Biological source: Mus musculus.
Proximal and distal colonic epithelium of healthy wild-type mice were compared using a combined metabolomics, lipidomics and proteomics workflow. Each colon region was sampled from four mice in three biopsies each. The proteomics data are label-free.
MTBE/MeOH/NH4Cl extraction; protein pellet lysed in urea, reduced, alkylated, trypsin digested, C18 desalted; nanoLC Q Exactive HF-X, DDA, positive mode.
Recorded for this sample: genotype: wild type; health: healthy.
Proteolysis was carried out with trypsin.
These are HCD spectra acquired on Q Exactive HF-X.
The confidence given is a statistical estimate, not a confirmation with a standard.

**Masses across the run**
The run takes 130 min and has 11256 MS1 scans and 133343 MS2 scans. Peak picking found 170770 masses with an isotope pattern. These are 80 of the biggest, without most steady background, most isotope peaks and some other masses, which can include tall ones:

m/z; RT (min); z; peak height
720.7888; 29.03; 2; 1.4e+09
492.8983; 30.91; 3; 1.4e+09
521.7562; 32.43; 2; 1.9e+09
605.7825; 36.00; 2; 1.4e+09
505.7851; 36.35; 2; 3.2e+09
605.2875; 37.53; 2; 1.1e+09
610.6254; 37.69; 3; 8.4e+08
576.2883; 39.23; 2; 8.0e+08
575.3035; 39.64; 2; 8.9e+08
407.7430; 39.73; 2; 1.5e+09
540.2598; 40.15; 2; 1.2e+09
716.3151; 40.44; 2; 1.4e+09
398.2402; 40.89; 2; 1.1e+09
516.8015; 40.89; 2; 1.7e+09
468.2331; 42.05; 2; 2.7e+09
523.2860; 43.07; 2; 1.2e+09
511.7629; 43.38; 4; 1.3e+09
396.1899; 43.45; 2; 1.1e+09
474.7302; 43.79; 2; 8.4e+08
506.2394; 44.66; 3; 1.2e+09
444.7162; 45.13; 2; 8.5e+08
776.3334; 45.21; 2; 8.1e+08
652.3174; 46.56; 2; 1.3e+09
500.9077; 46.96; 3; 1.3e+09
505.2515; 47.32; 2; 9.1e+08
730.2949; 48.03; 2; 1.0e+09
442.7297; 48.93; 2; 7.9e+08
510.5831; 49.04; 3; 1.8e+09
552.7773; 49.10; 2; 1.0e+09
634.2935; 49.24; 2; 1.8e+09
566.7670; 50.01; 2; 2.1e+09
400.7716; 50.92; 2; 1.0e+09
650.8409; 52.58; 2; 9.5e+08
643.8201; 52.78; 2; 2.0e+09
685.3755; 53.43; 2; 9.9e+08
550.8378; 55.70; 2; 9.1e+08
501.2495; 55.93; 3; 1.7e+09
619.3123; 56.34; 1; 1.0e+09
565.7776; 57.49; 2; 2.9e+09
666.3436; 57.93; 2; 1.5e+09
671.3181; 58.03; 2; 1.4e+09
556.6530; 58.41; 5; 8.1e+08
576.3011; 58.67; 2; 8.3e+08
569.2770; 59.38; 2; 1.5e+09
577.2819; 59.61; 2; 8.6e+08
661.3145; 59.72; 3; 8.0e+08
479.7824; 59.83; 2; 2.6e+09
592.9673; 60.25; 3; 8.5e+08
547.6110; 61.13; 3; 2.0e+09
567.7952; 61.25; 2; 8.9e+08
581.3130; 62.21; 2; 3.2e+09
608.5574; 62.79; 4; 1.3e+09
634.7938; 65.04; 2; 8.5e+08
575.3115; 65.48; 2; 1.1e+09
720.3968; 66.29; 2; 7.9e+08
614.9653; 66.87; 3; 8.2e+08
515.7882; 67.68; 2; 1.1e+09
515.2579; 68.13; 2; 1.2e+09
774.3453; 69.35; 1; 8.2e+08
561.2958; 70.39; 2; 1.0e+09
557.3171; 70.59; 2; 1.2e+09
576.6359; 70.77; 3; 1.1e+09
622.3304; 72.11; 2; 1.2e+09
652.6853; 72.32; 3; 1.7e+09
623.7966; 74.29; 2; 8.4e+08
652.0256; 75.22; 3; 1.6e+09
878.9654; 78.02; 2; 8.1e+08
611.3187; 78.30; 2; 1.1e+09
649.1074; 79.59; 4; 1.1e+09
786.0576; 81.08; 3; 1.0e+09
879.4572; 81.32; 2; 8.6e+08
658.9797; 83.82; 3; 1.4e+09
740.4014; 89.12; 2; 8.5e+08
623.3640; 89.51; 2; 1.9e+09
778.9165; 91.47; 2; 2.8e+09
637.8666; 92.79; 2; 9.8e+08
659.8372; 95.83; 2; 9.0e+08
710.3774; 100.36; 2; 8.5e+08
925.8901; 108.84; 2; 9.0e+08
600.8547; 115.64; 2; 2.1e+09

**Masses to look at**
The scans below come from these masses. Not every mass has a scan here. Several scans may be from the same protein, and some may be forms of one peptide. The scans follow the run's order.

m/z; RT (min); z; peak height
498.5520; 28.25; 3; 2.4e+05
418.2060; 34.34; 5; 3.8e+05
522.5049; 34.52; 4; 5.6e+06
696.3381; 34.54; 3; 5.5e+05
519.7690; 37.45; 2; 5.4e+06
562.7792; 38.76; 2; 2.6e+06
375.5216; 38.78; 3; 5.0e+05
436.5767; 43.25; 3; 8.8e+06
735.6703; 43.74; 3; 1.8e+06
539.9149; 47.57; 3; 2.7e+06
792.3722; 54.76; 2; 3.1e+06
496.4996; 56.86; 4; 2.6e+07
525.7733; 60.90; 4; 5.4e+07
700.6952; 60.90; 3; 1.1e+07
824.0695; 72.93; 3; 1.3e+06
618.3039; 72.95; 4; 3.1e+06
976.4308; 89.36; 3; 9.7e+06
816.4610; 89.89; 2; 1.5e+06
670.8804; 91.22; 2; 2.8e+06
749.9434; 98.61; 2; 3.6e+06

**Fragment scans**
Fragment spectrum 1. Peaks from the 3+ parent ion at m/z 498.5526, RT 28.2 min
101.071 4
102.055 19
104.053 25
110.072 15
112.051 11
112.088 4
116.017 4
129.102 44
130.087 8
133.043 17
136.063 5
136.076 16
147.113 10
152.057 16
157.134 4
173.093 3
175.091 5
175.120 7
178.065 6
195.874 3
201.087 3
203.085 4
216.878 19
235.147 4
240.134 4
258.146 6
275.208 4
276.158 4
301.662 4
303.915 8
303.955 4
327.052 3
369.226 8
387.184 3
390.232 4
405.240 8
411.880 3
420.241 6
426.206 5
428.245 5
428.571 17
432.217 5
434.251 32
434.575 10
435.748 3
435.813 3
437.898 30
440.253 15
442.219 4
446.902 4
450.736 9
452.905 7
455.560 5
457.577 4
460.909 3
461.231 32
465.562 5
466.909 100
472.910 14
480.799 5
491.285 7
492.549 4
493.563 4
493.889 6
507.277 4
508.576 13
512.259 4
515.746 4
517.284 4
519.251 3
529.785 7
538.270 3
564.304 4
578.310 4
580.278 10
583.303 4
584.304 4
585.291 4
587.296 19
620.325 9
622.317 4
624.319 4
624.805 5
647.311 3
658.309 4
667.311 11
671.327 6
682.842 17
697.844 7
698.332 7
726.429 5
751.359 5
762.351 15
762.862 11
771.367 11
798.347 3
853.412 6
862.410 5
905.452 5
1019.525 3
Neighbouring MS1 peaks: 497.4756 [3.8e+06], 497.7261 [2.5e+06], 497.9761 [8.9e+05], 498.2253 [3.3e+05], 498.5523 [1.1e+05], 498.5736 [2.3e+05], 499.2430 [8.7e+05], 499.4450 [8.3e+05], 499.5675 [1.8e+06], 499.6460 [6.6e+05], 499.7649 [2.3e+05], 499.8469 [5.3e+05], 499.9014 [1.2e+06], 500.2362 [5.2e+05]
Likeliest peptide: C[Carbamidomethyl]C[Carbamidomethyl]C[Carbamidomethyl]LRPQESQR 0.90
Assigned peaks:
mz,ion
102.055,E immonium
587.296,y9(2+)
133.043,a1
667.311,y10(2+)
450.736,y7(2+)
175.120,y1
507.277,y8(2+)
101.071,Q immonium
492.549,p-18(3+)
112.088,R-17 immonium
442.219,y7-17(2+)
658.309,y10-18(2+)
647.311,y5
519.251,y4

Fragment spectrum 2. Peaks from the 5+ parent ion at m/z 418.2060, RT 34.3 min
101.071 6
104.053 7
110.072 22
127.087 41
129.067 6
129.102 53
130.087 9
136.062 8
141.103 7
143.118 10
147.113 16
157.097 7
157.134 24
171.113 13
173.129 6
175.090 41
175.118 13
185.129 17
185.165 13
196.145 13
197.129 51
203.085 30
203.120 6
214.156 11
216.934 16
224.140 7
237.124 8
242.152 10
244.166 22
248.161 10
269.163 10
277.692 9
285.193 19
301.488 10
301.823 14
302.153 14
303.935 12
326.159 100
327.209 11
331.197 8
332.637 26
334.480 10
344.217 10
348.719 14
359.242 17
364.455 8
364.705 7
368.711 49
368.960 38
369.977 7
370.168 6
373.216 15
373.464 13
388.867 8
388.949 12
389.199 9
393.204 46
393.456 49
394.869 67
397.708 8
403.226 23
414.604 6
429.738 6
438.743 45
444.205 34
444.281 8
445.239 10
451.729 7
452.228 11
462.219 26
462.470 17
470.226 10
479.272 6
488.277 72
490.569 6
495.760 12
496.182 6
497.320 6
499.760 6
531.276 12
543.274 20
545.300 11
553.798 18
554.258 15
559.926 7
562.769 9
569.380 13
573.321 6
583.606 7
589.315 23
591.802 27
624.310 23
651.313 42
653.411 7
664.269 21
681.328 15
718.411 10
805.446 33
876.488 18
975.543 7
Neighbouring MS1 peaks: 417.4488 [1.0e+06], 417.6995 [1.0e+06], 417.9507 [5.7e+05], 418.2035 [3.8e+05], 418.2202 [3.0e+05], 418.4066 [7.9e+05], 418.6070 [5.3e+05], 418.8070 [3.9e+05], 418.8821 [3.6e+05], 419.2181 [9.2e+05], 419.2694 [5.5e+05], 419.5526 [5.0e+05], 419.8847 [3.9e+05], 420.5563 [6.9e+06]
Likeliest peptide: QLPAHDQDPSKC[Carbamidomethyl]HELSPK 0.99
Assigned peaks:
mz,ion
394.869,y10(3+)
129.102,y1-18
444.205,b8-18(2+)
591.802,y10(2+)
110.072,H immonium
244.166,y2
543.274,y9(2+)
147.113,y1
214.156,a2
242.152,b2
130.087,y1-17
331.197,y3
444.281,y4
583.606,y15(3+)
224.140,b2-18
369.977,y16(5+)
559.926,y14(3+)
157.097,y3-18(2+)
101.071,a1
573.321,y5
414.604,p-18(5+)
499.760,y8(2+)

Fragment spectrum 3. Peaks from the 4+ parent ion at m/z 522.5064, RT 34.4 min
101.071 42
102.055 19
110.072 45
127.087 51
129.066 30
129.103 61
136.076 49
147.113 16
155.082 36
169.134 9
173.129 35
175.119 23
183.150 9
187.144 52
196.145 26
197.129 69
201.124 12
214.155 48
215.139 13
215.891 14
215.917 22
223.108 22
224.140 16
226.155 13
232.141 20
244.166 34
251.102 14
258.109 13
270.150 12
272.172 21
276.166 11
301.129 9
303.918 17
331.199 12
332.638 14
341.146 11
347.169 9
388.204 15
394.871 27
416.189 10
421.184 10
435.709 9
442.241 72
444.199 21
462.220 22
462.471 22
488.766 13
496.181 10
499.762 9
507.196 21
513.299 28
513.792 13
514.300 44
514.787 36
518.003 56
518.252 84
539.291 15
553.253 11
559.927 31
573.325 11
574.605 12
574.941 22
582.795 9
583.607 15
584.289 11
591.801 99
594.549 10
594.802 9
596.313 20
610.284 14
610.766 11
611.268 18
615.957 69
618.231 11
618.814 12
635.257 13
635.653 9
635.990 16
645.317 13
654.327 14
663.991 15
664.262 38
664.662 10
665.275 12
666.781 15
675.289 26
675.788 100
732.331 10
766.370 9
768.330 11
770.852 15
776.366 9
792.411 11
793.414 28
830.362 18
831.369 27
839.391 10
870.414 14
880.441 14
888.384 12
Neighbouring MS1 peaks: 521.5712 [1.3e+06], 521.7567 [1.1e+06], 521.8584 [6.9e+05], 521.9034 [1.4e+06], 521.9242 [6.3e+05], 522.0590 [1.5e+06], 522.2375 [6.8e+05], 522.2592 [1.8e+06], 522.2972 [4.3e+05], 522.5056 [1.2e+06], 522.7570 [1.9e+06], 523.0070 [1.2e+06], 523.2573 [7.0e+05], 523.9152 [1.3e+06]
The same neutral mass as scan 2, at another charge and at about the same time. The peaks in common include that scan's y2, y3, y5, y8(2+), y10(2+), y10(3+), y14(3+) and y15(3+).
Likeliest peptide: QLPAHDQDPSKC[Carbamidomethyl]HELSPK 0.99
Assigned peaks:
mz,ion
591.801,y10(2+)
518.252,p-17(4+)
615.957,y16(3+)
129.103,y1-18
518.003,p-18(4+)
214.155,a2
110.072,H immonium
101.071,a1
244.166,y2
559.927,y14(3+)
394.871,y10(3+)
462.220,y16(4+)
462.471,y16(4+) iso1
444.199,b8-18(2+)
102.055,E immonium
224.140,b2-18
147.113,y1
583.607,y15(3+)
770.852,y13(2+)
870.414,y7
226.155,y2-18
331.199,y3
888.384,b8-17
341.146,int(QDP)
573.325,y5
421.184,int(PAHD)
496.181,int(HDQD)
839.391,y14(2+)
499.762,y8(2+)
582.795,y10-18(2+)
435.709,y7(2+)

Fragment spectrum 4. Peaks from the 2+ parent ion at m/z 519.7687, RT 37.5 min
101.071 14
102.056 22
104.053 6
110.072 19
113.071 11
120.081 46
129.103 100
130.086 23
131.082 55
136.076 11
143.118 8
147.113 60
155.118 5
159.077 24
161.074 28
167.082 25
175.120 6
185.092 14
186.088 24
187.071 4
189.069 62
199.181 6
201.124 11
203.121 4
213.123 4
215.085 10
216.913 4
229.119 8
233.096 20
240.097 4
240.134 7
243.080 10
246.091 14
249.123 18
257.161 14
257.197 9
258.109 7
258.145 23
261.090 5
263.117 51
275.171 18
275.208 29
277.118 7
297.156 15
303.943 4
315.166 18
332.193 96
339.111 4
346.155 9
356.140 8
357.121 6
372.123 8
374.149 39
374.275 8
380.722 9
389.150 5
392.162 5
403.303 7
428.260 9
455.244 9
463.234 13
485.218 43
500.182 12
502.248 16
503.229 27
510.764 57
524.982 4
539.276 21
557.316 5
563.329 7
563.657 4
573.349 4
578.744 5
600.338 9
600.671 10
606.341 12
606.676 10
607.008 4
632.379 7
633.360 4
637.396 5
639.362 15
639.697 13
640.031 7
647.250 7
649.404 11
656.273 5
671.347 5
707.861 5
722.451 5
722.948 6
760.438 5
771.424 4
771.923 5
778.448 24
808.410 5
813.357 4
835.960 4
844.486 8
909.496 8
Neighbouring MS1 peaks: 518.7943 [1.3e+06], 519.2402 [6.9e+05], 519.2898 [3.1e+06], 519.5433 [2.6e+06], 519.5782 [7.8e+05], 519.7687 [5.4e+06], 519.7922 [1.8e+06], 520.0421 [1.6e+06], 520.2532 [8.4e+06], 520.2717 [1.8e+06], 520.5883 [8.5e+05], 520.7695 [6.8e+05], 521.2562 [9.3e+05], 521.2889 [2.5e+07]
Likeliest peptide: EMEQFVKK 0.99
Assigned peaks:
mz,ion
129.103,y1-18
147.113,y1
510.764,p-18(2+)
120.081,F immonium
275.208,y2
778.448,y6
130.086,y1-17
102.056,a1
233.096,a2
101.071,Q immonium
500.182,b4-18
649.404,y5
243.080,b2-18
257.197,y2-18
455.244,y7(2+)
380.722,y6-18(2+)
909.496,y7
372.123,b3-18
374.275,y3
647.250,b5-18
632.379,y5-17
104.053,M immonium
261.090,b2
760.438,y6-18
389.150,int(MEQ)

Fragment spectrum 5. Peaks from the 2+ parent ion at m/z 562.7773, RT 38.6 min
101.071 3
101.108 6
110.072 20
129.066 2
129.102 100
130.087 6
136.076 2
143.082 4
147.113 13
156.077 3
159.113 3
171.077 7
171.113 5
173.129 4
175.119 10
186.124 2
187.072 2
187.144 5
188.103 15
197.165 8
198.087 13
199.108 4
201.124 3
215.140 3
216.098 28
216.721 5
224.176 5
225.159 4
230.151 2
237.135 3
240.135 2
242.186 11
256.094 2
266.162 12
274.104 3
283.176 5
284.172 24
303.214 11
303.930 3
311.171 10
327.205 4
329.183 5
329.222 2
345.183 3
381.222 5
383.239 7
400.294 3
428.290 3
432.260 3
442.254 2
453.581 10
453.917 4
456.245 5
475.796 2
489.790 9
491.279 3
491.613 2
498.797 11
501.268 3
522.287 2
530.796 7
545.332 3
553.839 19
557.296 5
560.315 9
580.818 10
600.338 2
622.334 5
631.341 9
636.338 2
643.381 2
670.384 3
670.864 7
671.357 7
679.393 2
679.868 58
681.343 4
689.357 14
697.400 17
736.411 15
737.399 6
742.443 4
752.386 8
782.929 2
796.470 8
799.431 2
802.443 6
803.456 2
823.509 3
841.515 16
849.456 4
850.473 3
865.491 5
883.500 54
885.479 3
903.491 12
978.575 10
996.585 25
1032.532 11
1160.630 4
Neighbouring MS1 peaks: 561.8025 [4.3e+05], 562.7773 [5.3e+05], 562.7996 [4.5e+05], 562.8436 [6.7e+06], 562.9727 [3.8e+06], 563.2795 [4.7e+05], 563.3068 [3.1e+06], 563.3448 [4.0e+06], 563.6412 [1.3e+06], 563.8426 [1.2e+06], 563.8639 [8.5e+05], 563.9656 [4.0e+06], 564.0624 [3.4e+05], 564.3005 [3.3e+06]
Likeliest peptide: ADSVAWNPHK 0.90
Assigned peaks:
mz,ion
129.102,y1-18
284.172,y2
110.072,H immonium
147.113,y1
266.162,y2-18
752.386,y6
101.108,K immonium
130.087,y1-17
381.222,y3
681.343,y5
274.104,b3
187.072,b2
256.094,b3-18
Looks chimeric with: KLSVSQVVHK (2+, m/z 562.84): b2 242.186, b3 329.222, y3 383.239, b4 428.290, b6 643.381, y6 697.400, b7 742.443, y7 796.470, b8 841.515, y8 883.500, b9 978.575, y9 996.585

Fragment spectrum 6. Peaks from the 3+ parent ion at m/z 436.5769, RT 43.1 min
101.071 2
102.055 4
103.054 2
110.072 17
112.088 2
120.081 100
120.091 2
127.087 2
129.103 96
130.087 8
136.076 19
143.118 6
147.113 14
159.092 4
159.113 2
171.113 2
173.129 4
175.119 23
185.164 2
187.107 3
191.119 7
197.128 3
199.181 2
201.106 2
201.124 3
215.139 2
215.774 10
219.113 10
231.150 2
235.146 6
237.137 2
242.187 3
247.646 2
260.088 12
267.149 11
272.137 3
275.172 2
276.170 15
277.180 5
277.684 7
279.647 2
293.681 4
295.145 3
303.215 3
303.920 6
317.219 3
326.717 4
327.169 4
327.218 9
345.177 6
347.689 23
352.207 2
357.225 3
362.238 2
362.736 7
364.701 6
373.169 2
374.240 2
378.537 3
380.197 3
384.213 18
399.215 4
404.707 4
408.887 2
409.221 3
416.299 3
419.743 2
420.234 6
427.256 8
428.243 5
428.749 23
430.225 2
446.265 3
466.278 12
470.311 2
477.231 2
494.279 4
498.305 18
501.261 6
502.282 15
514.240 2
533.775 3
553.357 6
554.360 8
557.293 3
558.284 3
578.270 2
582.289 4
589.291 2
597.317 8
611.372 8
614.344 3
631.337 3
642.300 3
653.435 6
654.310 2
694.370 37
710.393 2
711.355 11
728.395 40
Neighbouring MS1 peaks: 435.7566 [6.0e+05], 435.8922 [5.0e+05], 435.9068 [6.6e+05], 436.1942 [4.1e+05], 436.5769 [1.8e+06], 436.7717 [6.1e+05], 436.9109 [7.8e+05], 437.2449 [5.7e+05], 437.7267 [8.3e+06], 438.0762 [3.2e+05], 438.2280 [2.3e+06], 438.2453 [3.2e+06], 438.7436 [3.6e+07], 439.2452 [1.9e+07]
Likeliest peptide: LKSDGIPMYKR 0.99
Assigned peaks:
mz,ion
694.370,y5
347.689,y5(2+)
175.119,y1
136.076,Y immonium
466.278,y3
597.317,y4
501.261,b5
614.344,b6
533.775,y9(2+)
242.187,b2
303.215,y2
112.088,R-17 immonium

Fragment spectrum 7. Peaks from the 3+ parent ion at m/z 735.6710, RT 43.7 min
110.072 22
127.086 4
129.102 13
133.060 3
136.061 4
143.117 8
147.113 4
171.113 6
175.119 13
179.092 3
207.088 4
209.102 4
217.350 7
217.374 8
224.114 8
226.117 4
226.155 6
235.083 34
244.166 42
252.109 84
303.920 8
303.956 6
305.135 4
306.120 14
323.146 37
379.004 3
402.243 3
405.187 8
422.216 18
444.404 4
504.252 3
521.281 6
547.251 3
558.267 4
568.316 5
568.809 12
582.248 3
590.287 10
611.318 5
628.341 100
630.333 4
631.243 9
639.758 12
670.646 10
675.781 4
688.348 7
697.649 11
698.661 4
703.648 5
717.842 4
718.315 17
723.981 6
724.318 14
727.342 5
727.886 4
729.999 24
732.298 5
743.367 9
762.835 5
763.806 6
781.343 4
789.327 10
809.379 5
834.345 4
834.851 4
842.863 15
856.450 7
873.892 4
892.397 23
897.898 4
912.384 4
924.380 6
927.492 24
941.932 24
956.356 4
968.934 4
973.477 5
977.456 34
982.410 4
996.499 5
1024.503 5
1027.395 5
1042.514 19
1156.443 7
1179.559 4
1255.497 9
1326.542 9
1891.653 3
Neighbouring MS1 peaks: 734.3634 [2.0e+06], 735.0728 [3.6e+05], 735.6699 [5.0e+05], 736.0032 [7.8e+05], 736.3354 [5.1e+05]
Likeliest peptide: NHAVVC[Carbamidomethyl]QGC[Carbamidomethyl]HN[Deamidated]AIDPEVQR 0.99
Assigned peaks:
mz,ion
628.341,y5
252.109,b2
323.146,b3
235.083,b2-17
977.456,y17(2+)
729.999,p-17(3+)
927.492,y8
941.932,y16(2+)
892.397,y15(2+)
110.072,H immonium
1042.514,y9
422.216,b4
842.863,y14(2+)
306.120,b3-17
175.119,y1
639.758,b11(2+)
590.287,y10(2+)
789.327,b14(2+)
631.243,b11-17(2+)
743.367,y6
405.187,b7(2+)
224.114,a2
143.117,int(AV-28)
856.450,y7
521.281,b5
171.113,int(AV)
611.318,y5-17
1024.503,y9-18
809.379,b7
762.835,y13(2+)
209.102,int(HA)
834.851,y14-17(2+) iso1
968.934,y17-17(2+)
1179.559,y10
834.345,y14-17(2+)
305.135,b3-18
582.248,b10(2+)
504.252,b5-17
402.243,y3

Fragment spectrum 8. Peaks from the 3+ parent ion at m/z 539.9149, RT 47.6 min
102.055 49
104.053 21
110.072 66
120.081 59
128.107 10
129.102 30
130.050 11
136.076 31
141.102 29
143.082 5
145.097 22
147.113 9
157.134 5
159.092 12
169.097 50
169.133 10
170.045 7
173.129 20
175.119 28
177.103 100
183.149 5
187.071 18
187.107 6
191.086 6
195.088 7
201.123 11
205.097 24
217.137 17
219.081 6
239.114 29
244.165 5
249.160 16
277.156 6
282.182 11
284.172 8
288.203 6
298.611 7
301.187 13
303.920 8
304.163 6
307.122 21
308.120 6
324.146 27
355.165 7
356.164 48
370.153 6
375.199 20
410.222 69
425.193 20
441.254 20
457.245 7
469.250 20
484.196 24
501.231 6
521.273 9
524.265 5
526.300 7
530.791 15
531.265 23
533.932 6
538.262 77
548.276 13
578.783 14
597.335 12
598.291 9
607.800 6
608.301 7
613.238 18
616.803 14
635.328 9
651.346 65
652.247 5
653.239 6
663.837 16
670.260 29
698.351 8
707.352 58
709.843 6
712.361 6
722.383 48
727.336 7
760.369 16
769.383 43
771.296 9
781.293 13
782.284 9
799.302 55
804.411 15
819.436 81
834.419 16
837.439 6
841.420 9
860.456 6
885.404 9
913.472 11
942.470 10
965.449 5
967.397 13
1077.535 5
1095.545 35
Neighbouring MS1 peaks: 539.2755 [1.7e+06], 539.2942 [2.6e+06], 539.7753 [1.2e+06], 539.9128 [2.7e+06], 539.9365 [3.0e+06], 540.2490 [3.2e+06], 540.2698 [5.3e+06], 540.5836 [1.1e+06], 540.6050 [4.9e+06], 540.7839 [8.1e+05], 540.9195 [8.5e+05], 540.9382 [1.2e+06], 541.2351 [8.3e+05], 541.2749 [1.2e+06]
Likeliest peptide: HTMNEGEPAIYAER 0.99
Assigned peaks:
mz,ion
819.436,y7
538.262,y4
410.222,y7(2+)
110.072,H immonium
651.346,y5
799.302,b7
102.055,E immonium
722.383,y6
136.076,Y immonium
670.260,b6
239.114,b2
175.119,y1
484.196,b4
307.122,b5(2+)
104.053,M immonium
375.199,y3
613.238,b5
781.293,b7-18
967.397,b9
282.182,int(PAI)
782.284,b7-17
298.611,b5-17(2+)
370.153,b3
653.239,b6-17
304.163,y2
652.247,b6-18
Looks chimeric with: VTWHPLSAEEGQHK (3+, m/z 540.27): y1 147.113, b2 201.123, y2 284.172, y4 469.250, b4 524.265, y5 598.291, y6 727.336, y8 885.404, y10 1095.545

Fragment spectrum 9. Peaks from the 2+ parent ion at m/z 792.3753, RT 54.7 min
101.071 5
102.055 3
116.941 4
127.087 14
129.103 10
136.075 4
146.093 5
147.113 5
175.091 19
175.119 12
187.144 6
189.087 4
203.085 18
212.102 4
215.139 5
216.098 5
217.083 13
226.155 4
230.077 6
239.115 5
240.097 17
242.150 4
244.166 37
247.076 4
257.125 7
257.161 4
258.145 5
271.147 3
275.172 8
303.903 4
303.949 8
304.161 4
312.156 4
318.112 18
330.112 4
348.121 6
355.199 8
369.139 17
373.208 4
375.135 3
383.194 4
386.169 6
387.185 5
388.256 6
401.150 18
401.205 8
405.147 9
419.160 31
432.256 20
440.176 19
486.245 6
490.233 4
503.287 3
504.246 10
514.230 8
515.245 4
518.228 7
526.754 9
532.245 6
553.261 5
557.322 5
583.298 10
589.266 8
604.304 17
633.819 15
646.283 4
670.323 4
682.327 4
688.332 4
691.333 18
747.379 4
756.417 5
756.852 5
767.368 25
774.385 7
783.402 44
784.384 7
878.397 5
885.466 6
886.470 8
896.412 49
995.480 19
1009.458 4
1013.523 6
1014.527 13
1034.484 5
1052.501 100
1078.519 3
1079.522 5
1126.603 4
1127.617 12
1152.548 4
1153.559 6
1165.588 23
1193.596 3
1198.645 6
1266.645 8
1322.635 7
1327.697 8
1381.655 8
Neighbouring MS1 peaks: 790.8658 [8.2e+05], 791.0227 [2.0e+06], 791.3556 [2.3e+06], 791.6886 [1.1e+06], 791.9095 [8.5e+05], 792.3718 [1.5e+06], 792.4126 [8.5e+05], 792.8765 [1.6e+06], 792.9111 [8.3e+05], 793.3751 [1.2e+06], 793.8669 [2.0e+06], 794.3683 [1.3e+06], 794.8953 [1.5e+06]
Likeliest peptide: AMDTLGVEYGDKER 0.99
Assigned peaks:
mz,ion
1052.501,y9
896.412,y7
419.160,b4
767.368,y6
1165.588,y10
432.256,y3
175.091,a2
995.480,y8
318.112,b3
203.085,b2
401.150,b4-18
691.333,y12(2+)
604.304,y5
633.819,y11(2+)
217.083,int(DT)
175.119,y1
583.298,y10(2+)
504.246,a5
526.754,y9(2+)
1381.655,y12
514.230,b5-18
589.266,b6
532.245,b5
187.144,int(TL-28)
348.121,int(MDT)
878.397,y7-18
215.139,int(TL)
387.185,int(DTLG)
1034.484,y9-18
258.145,int(KE)
756.852,y13(2+)
670.323,b7-18
688.332,b7
304.161,y2
330.112,int(MDT-18)
189.087,int(DT-28)
136.075,Y immonium
247.076,int(MD)
682.327,y12-18(2+)
102.055,E immonium
Looks chimeric with: QQEALQEQAALEPK (2+, m/z 791.91): y1 147.113, y2 244.166, b2 257.125, y3 373.208, b3 386.169, y8 885.466, y9 1013.523

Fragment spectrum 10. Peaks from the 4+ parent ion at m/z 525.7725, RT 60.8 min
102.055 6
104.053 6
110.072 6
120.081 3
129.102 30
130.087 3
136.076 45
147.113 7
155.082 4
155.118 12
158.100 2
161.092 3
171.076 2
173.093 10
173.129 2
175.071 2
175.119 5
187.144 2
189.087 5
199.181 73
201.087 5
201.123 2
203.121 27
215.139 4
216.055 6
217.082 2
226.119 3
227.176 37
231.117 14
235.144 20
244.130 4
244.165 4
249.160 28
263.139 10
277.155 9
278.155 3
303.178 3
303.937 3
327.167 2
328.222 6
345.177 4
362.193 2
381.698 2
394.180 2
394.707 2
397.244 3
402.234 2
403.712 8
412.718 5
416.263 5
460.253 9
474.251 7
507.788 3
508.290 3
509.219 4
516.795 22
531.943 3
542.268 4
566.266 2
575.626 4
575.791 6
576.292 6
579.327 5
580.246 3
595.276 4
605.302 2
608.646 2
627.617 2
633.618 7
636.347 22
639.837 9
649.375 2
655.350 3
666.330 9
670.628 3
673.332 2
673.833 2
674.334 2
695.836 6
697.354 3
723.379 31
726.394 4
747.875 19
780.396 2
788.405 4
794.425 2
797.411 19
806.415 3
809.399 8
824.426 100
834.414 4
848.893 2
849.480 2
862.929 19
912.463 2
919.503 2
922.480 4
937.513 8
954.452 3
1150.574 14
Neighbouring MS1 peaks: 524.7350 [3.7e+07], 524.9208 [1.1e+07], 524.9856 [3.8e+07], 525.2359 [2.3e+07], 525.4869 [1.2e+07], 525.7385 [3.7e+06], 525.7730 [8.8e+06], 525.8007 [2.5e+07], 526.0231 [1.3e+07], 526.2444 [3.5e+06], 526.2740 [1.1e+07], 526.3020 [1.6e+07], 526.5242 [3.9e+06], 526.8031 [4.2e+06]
Likeliest peptide: IYVMVTDKPVC[Carbamidomethyl]KPC[Carbamidomethyl]YVK 0.99
Assigned peaks:
mz,ion
136.076,Y immonium
129.102,y1-18
249.160,a2
797.411,y13(2+)
862.929,y14(2+)
747.875,y12(2+)
1150.574,y9
277.155,b2
666.330,y5
639.837,y10(2+)
147.113,y1
104.053,M immonium
576.292,y9(2+) iso1
575.791,y9(2+)
575.626,y14(3+)
788.405,y13-18(2+)
345.177,int(TDK)
531.943,y13(3+)
130.087,y1-17
697.354,y11(2+)
954.452,y7
394.180,int(YVM)
794.425,y6
912.463,y15(2+)
327.167,int(TDK-18)
608.646,y15(3+)
Looks chimeric with: LLTSGYLQR (2+, m/z 525.80): y1 175.119, b2 227.176, y2 303.178, b3 328.222, y3 416.263, y4 579.327, y5 636.347, y6 723.379, y7 824.426, y8 937.513

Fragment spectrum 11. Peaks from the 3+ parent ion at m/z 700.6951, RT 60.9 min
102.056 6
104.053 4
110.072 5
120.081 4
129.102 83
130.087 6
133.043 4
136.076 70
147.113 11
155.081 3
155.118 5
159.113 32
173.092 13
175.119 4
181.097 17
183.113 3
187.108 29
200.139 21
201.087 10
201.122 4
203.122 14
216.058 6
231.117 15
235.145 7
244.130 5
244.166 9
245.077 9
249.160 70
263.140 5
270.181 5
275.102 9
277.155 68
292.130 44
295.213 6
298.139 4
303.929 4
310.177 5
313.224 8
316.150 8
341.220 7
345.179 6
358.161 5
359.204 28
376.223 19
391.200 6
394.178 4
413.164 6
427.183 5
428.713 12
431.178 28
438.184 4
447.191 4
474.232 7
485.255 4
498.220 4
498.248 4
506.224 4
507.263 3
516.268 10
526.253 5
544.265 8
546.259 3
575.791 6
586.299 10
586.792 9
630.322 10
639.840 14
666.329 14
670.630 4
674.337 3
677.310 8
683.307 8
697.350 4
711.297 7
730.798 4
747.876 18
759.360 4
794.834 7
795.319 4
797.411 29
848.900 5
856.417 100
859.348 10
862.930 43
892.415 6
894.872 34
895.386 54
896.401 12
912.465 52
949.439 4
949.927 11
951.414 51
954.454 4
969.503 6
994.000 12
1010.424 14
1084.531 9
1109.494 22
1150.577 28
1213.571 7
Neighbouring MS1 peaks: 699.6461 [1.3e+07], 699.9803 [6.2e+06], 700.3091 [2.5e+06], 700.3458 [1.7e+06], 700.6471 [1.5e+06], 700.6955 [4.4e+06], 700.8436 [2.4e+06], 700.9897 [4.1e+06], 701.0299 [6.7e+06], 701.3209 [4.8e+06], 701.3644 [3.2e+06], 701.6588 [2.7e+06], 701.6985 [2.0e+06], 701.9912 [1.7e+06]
The same neutral mass as scan 10, in a different charge state and at about the same time. The peaks in common include that scan's y9, y9(2+), y10(2+), y11(2+), y12(2+), y13(2+), y14(2+) and y15(2+).
Likeliest peptide: IYVMVTDKPVC[Carbamidomethyl]KPC[Carbamidomethyl]YVK 0.99
Assigned peaks:
mz,ion
129.102,y1-18
249.160,a2
136.076,Y immonium
277.155,b2
912.465,y15(2+)
862.930,y14(2+)
797.411,y13(2+)
1150.577,y9
376.223,b3
747.876,y12(2+)
666.329,y5
639.840,y10(2+)
994.000,y16(2+)
147.113,y1
345.179,int(TDK)
575.791,y9(2+)
130.087,y1-17
394.178,int(YVM)
133.043,C(cam) immonium
485.255,int(KPVC[Carbamidomethyl])
954.454,y7
104.053,M immonium
697.350,y11(2+)
447.191,int(MVTD)
507.263,b4
Looks chimeric with: SVEDLPEGVDPSR (2+, m/z 700.34): y1 175.119, b2 187.108, b3 316.150, y3 359.204, b4 431.178, y4 474.232, b5 544.265, y6 630.322, y7 759.360, y8 856.417, y9 969.503, y10 1084.531, y11 1213.571

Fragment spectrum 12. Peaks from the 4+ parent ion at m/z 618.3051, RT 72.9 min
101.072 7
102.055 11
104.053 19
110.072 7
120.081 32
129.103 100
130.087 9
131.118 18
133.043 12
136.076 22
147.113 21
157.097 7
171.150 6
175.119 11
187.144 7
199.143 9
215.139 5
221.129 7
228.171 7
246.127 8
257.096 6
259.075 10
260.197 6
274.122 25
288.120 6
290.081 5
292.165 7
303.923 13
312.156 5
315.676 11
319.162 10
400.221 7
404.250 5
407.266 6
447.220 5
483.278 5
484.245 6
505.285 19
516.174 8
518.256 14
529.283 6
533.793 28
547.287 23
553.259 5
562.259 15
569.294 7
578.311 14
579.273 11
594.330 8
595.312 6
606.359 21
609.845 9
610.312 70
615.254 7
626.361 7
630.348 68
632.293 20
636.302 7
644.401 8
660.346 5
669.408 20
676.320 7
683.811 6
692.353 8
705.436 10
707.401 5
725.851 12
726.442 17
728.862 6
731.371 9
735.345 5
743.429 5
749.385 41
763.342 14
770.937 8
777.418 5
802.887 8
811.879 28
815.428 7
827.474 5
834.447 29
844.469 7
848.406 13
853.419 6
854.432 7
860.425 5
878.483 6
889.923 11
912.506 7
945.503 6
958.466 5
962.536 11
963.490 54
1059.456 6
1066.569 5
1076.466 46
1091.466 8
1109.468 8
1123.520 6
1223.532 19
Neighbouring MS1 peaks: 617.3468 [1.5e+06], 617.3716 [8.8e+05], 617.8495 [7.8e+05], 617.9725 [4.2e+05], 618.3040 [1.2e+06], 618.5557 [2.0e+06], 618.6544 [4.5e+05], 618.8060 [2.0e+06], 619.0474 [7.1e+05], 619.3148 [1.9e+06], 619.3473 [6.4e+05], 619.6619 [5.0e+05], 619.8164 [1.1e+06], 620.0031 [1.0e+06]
Likeliest peptide: YKSEALGVGDVKFPSEMNAQGDK 0.99
Assigned peaks:
mz,ion
129.103,y1-18
1076.466,y10
749.385,b7
120.081,F immonium
811.879,y15(2+)
136.076,Y immonium
147.113,y1
632.293,y6
1223.532,y11
104.053,M immonium
562.259,b5-17
763.342,y7
518.256,y5
725.851,y13(2+)
889.923,y17(2+)
579.273,b5
102.055,E immonium
319.162,y3
731.371,b7-18
130.087,y1-17
692.353,b6
676.320,y12(2+)
400.221,int(GDVK)
292.165,b2
101.072,Q immonium
854.432,b16(2+)
484.245,y13(3+)
288.120,int(SEA)
447.220,y4

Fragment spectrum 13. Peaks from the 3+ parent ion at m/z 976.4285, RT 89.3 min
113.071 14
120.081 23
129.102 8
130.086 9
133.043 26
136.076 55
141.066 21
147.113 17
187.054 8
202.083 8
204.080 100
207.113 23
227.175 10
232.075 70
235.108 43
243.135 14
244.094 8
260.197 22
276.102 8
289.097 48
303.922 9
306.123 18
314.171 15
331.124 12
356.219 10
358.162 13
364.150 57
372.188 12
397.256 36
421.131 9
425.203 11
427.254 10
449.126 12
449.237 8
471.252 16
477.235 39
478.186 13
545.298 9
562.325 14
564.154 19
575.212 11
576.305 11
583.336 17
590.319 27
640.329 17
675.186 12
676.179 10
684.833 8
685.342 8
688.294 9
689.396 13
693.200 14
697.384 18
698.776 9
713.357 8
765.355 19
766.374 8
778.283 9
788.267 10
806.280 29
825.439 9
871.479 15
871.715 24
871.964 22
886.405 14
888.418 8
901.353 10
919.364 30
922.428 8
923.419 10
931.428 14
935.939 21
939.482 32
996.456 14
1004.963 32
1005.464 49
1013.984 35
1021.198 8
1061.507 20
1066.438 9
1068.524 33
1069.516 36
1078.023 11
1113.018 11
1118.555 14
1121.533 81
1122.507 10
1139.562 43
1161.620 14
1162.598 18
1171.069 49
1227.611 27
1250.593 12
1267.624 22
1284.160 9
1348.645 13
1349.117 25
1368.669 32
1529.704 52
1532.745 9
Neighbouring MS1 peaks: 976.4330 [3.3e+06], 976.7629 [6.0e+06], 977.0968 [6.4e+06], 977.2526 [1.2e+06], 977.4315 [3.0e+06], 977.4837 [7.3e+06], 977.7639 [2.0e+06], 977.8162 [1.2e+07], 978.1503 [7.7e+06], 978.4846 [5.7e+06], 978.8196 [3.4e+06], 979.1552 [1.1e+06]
Likeliest peptide: C[Carbamidomethyl]AGC[Carbamidomethyl]DELIFSNEYTQAENQNWHLK 0.99
Assigned peaks:
mz,ion
204.080,a2
232.075,b2
136.076,Y immonium
1005.464,y16(2+) iso1
289.097,b3
1139.562,y9
235.108,int(FS)
397.256,y3
1068.524,y8
1004.963,y16(2+)
1368.669,y11
939.482,y7
919.364,b8
806.280,b7
133.043,a1
120.081,F immonium
207.113,int(FS-28)
1267.624,y10
260.197,y2
1061.507,y17(2+)
564.154,b5
697.384,y5
583.336,y4
147.113,y1
931.428,y15(2+)
693.200,b6
996.456,y16-17(2+)
243.135,int(EL)
358.162,int(DEL)
1250.593,y10-17
331.124,int(SNE)
449.126,b4
675.186,b6-18
356.219,int(ELI)
901.353,b8-18
227.175,int(LI)
788.267,b7-18
421.131,a4
825.439,y6
1066.438,b9
778.283,a7
130.086,y1-17
129.102,y1-18
684.833,y11(2+)
244.094,int(NE)
202.083,int(SN)
922.428,y15-18(2+)
766.374,y12(2+)

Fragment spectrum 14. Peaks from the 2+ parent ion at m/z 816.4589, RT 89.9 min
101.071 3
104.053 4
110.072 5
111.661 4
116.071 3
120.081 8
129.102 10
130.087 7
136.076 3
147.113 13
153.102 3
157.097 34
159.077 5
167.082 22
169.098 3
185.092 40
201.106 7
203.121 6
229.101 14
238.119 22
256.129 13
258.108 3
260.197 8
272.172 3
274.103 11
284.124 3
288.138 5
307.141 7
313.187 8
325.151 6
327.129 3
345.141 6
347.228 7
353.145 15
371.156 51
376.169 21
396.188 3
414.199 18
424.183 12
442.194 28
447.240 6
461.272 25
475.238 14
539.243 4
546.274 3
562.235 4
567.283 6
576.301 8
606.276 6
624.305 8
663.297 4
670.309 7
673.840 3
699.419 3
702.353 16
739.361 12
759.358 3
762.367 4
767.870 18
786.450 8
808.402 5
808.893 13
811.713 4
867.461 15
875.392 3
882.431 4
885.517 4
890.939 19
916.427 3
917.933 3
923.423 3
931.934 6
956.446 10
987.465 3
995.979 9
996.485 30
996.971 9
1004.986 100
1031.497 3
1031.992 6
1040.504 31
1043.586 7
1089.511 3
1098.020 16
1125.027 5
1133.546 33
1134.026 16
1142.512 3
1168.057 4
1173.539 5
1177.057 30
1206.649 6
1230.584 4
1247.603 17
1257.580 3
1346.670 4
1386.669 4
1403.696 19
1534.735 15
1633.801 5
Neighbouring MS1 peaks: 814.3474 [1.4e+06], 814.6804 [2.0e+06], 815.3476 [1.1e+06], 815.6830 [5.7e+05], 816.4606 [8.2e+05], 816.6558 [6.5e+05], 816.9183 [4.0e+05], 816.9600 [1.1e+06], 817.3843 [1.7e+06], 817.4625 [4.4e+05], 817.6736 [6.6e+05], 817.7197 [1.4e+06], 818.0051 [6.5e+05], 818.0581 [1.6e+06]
Likeliest peptide: LAQLYSAVSPNSLIR 0.50; alternatively another sequence or form 0.50
Assigned peaks:
mz,ion
786.450,y7
313.187,b3
1043.586,y10
1206.649,y11
885.517,y8
136.076,Y immonium
101.071,Q immonium
699.419,y6

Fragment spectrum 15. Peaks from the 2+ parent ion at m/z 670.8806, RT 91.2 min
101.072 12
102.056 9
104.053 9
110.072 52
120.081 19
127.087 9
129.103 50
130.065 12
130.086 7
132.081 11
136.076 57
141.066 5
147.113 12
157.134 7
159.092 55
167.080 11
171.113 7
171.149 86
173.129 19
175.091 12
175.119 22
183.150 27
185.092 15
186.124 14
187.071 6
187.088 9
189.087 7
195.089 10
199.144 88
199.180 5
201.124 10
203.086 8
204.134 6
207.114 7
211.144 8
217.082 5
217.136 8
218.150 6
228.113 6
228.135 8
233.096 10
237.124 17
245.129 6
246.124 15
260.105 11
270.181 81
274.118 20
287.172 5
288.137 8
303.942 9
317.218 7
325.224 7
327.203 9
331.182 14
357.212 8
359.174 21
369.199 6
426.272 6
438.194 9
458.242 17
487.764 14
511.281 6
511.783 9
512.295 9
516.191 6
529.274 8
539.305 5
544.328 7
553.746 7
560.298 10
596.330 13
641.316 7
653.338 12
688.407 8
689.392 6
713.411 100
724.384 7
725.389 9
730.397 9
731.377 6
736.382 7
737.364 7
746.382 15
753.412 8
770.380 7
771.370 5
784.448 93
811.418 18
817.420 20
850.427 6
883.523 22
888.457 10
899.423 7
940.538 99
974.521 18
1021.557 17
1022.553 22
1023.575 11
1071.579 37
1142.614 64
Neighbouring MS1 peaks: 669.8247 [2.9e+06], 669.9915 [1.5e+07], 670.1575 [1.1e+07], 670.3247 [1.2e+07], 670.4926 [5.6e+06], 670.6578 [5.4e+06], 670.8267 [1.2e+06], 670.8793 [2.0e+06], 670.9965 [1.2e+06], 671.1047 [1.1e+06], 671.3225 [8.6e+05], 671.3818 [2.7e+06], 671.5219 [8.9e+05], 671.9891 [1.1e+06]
Likeliest peptide: VVAMGVAPWGVVR 0.99
Assigned peaks:
mz,ion
713.411,y6
940.538,y9
784.448,y7
199.144,b2
171.149,a2
270.181,b3
1142.614,y11
159.092,W immonium
1071.579,y10
175.119,y1
883.523,y8
359.174,int(VAMG)
458.242,b5
175.091,int(AM-28)
260.105,int(AMG)
104.053,M immonium
357.212,y6(2+)
203.086,int(AM)
288.137,int(MGV)
228.135,int(GVA)
171.113,int(VA)
539.305,b6-18
Looks chimeric with: WGGHWLGDNTAAWDQLGK (3+, m/z 671.32): y1 147.113, y2 204.134, y3 317.218, y6 746.382, y7 817.420, y8 888.457

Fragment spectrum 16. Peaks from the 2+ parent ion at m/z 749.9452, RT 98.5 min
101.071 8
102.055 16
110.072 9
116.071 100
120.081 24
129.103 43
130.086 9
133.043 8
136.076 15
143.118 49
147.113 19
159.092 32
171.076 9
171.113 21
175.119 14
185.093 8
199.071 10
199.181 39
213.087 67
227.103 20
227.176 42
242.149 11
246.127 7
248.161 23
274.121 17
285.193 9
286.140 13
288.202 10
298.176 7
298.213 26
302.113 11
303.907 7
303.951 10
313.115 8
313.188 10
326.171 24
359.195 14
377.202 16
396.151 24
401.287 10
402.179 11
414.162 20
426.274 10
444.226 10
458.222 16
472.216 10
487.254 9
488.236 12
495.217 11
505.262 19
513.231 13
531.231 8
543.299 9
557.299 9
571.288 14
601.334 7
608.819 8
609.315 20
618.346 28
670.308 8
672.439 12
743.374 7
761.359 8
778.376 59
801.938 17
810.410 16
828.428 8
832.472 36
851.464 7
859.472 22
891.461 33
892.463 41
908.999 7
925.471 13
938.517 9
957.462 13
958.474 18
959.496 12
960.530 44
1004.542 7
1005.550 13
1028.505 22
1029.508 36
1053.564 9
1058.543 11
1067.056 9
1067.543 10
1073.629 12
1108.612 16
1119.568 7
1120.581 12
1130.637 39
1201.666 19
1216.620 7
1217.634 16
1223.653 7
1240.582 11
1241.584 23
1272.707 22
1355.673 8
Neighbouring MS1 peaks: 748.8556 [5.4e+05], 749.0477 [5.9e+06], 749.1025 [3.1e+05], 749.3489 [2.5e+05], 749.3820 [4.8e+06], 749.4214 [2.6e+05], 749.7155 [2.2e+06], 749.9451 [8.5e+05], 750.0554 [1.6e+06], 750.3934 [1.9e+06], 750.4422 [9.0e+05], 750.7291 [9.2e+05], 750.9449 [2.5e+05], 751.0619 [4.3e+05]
Likeliest peptide: LLAAGLQC[Carbamidomethyl]SALLLR 0.99
Assigned peaks:
mz,ion
960.530,y8
227.176,b2
1130.637,y10
199.181,a2
832.472,y7
298.213,b3
1272.707,y12
1201.666,y11
810.410,b8-17
175.119,y1
1073.629,y9
672.439,y6
242.149,int(AGL)
402.179,int(LQC[Carbamidomethyl])
288.202,y2
313.188,int(LAAG)
401.287,y3
426.274,b5
101.071,Q immonium
133.043,C(cam) immonium
601.334,y11(2+)
Looks chimeric with: GLDWVKEEAPDILC[Carbamidomethyl]LQETK (3+, m/z 748.71): y1 147.113, b2 171.113, y2 248.161, b3 286.140, y3 377.202, y4 505.262, b5 571.288, y5 618.346, y6 778.376, b7 828.428, y7 891.461, b8 957.462, y8 1004.542, b9 1028.505, y9 1119.568, y10 1216.620, b11 1240.582

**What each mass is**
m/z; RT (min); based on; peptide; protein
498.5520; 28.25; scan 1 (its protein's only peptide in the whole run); C[Carbamidomethyl]C[Carbamidomethyl]C[Carbamidomethyl]LRPQESQR; Fbxo38 (rests on one peptide)
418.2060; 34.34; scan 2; QLPAHDQDPSKC[Carbamidomethyl]HELSPK; Tes
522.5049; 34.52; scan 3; QLPAHDQDPSKC[Carbamidomethyl]HELSPK; Tes
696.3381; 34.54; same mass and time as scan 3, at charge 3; QLPAHDQDPSKC[Carbamidomethyl]HELSPK; Tes
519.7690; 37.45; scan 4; EMEQFVKK; Tes
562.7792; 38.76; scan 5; ADSVAWNPHK; Csad (or a close relative)
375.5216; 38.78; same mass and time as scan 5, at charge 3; ADSVAWNPHK; Csad (or a close relative)
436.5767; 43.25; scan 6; LKSDGIPMYKR; Tes
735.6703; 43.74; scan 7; NHAVVC[Carbamidomethyl]QGC[Carbamidomethyl]HN[Deamidated]AIDPEVQR; Tes
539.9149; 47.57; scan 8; HTMNEGEPAIYAER; Tes
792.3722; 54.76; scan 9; AMDTLGVEYGDKER; Gnao1
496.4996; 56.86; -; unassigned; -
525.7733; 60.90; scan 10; IYVMVTDKPVC[Carbamidomethyl]KPC[Carbamidomethyl]YVK; Tes
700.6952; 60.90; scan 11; IYVMVTDKPVC[Carbamidomethyl]KPC[Carbamidomethyl]YVK; Tes
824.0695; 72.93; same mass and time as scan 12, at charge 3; YKSEALGVGDVKFPSEMNAQGDK; Tes
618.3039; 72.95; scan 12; YKSEALGVGDVKFPSEMNAQGDK; Tes
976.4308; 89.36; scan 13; C[Carbamidomethyl]AGC[Carbamidomethyl]DELIFSNEYTQAENQNWHLK; Tes
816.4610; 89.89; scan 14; LAQLYSAVSPNSLIR (uncertain); Trpm4, if the peptide is right
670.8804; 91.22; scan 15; VVAMGVAPWGVVR; Trpm4
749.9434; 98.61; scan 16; LLAAGLQC[Carbamidomethyl]SALLLR; Csad

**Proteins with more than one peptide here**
- Scans 2, 3, 4, 6, 7, 8, 10, 11, 12 and 13: 8 peptides of Testin (Tes, Q921W7). These scans cover residues 79-89, 153-170, 174-204, 239-252, 299-322 and 337-372 of its 419 residues.
- Scans 5 and 16: 2 peptides of Cysteine sulfinic acid decarboxylase (Csad, Q9DBE0). These scans cover residues 296-319 of its 493 residues. 1 of the peptides could also come from a close relative.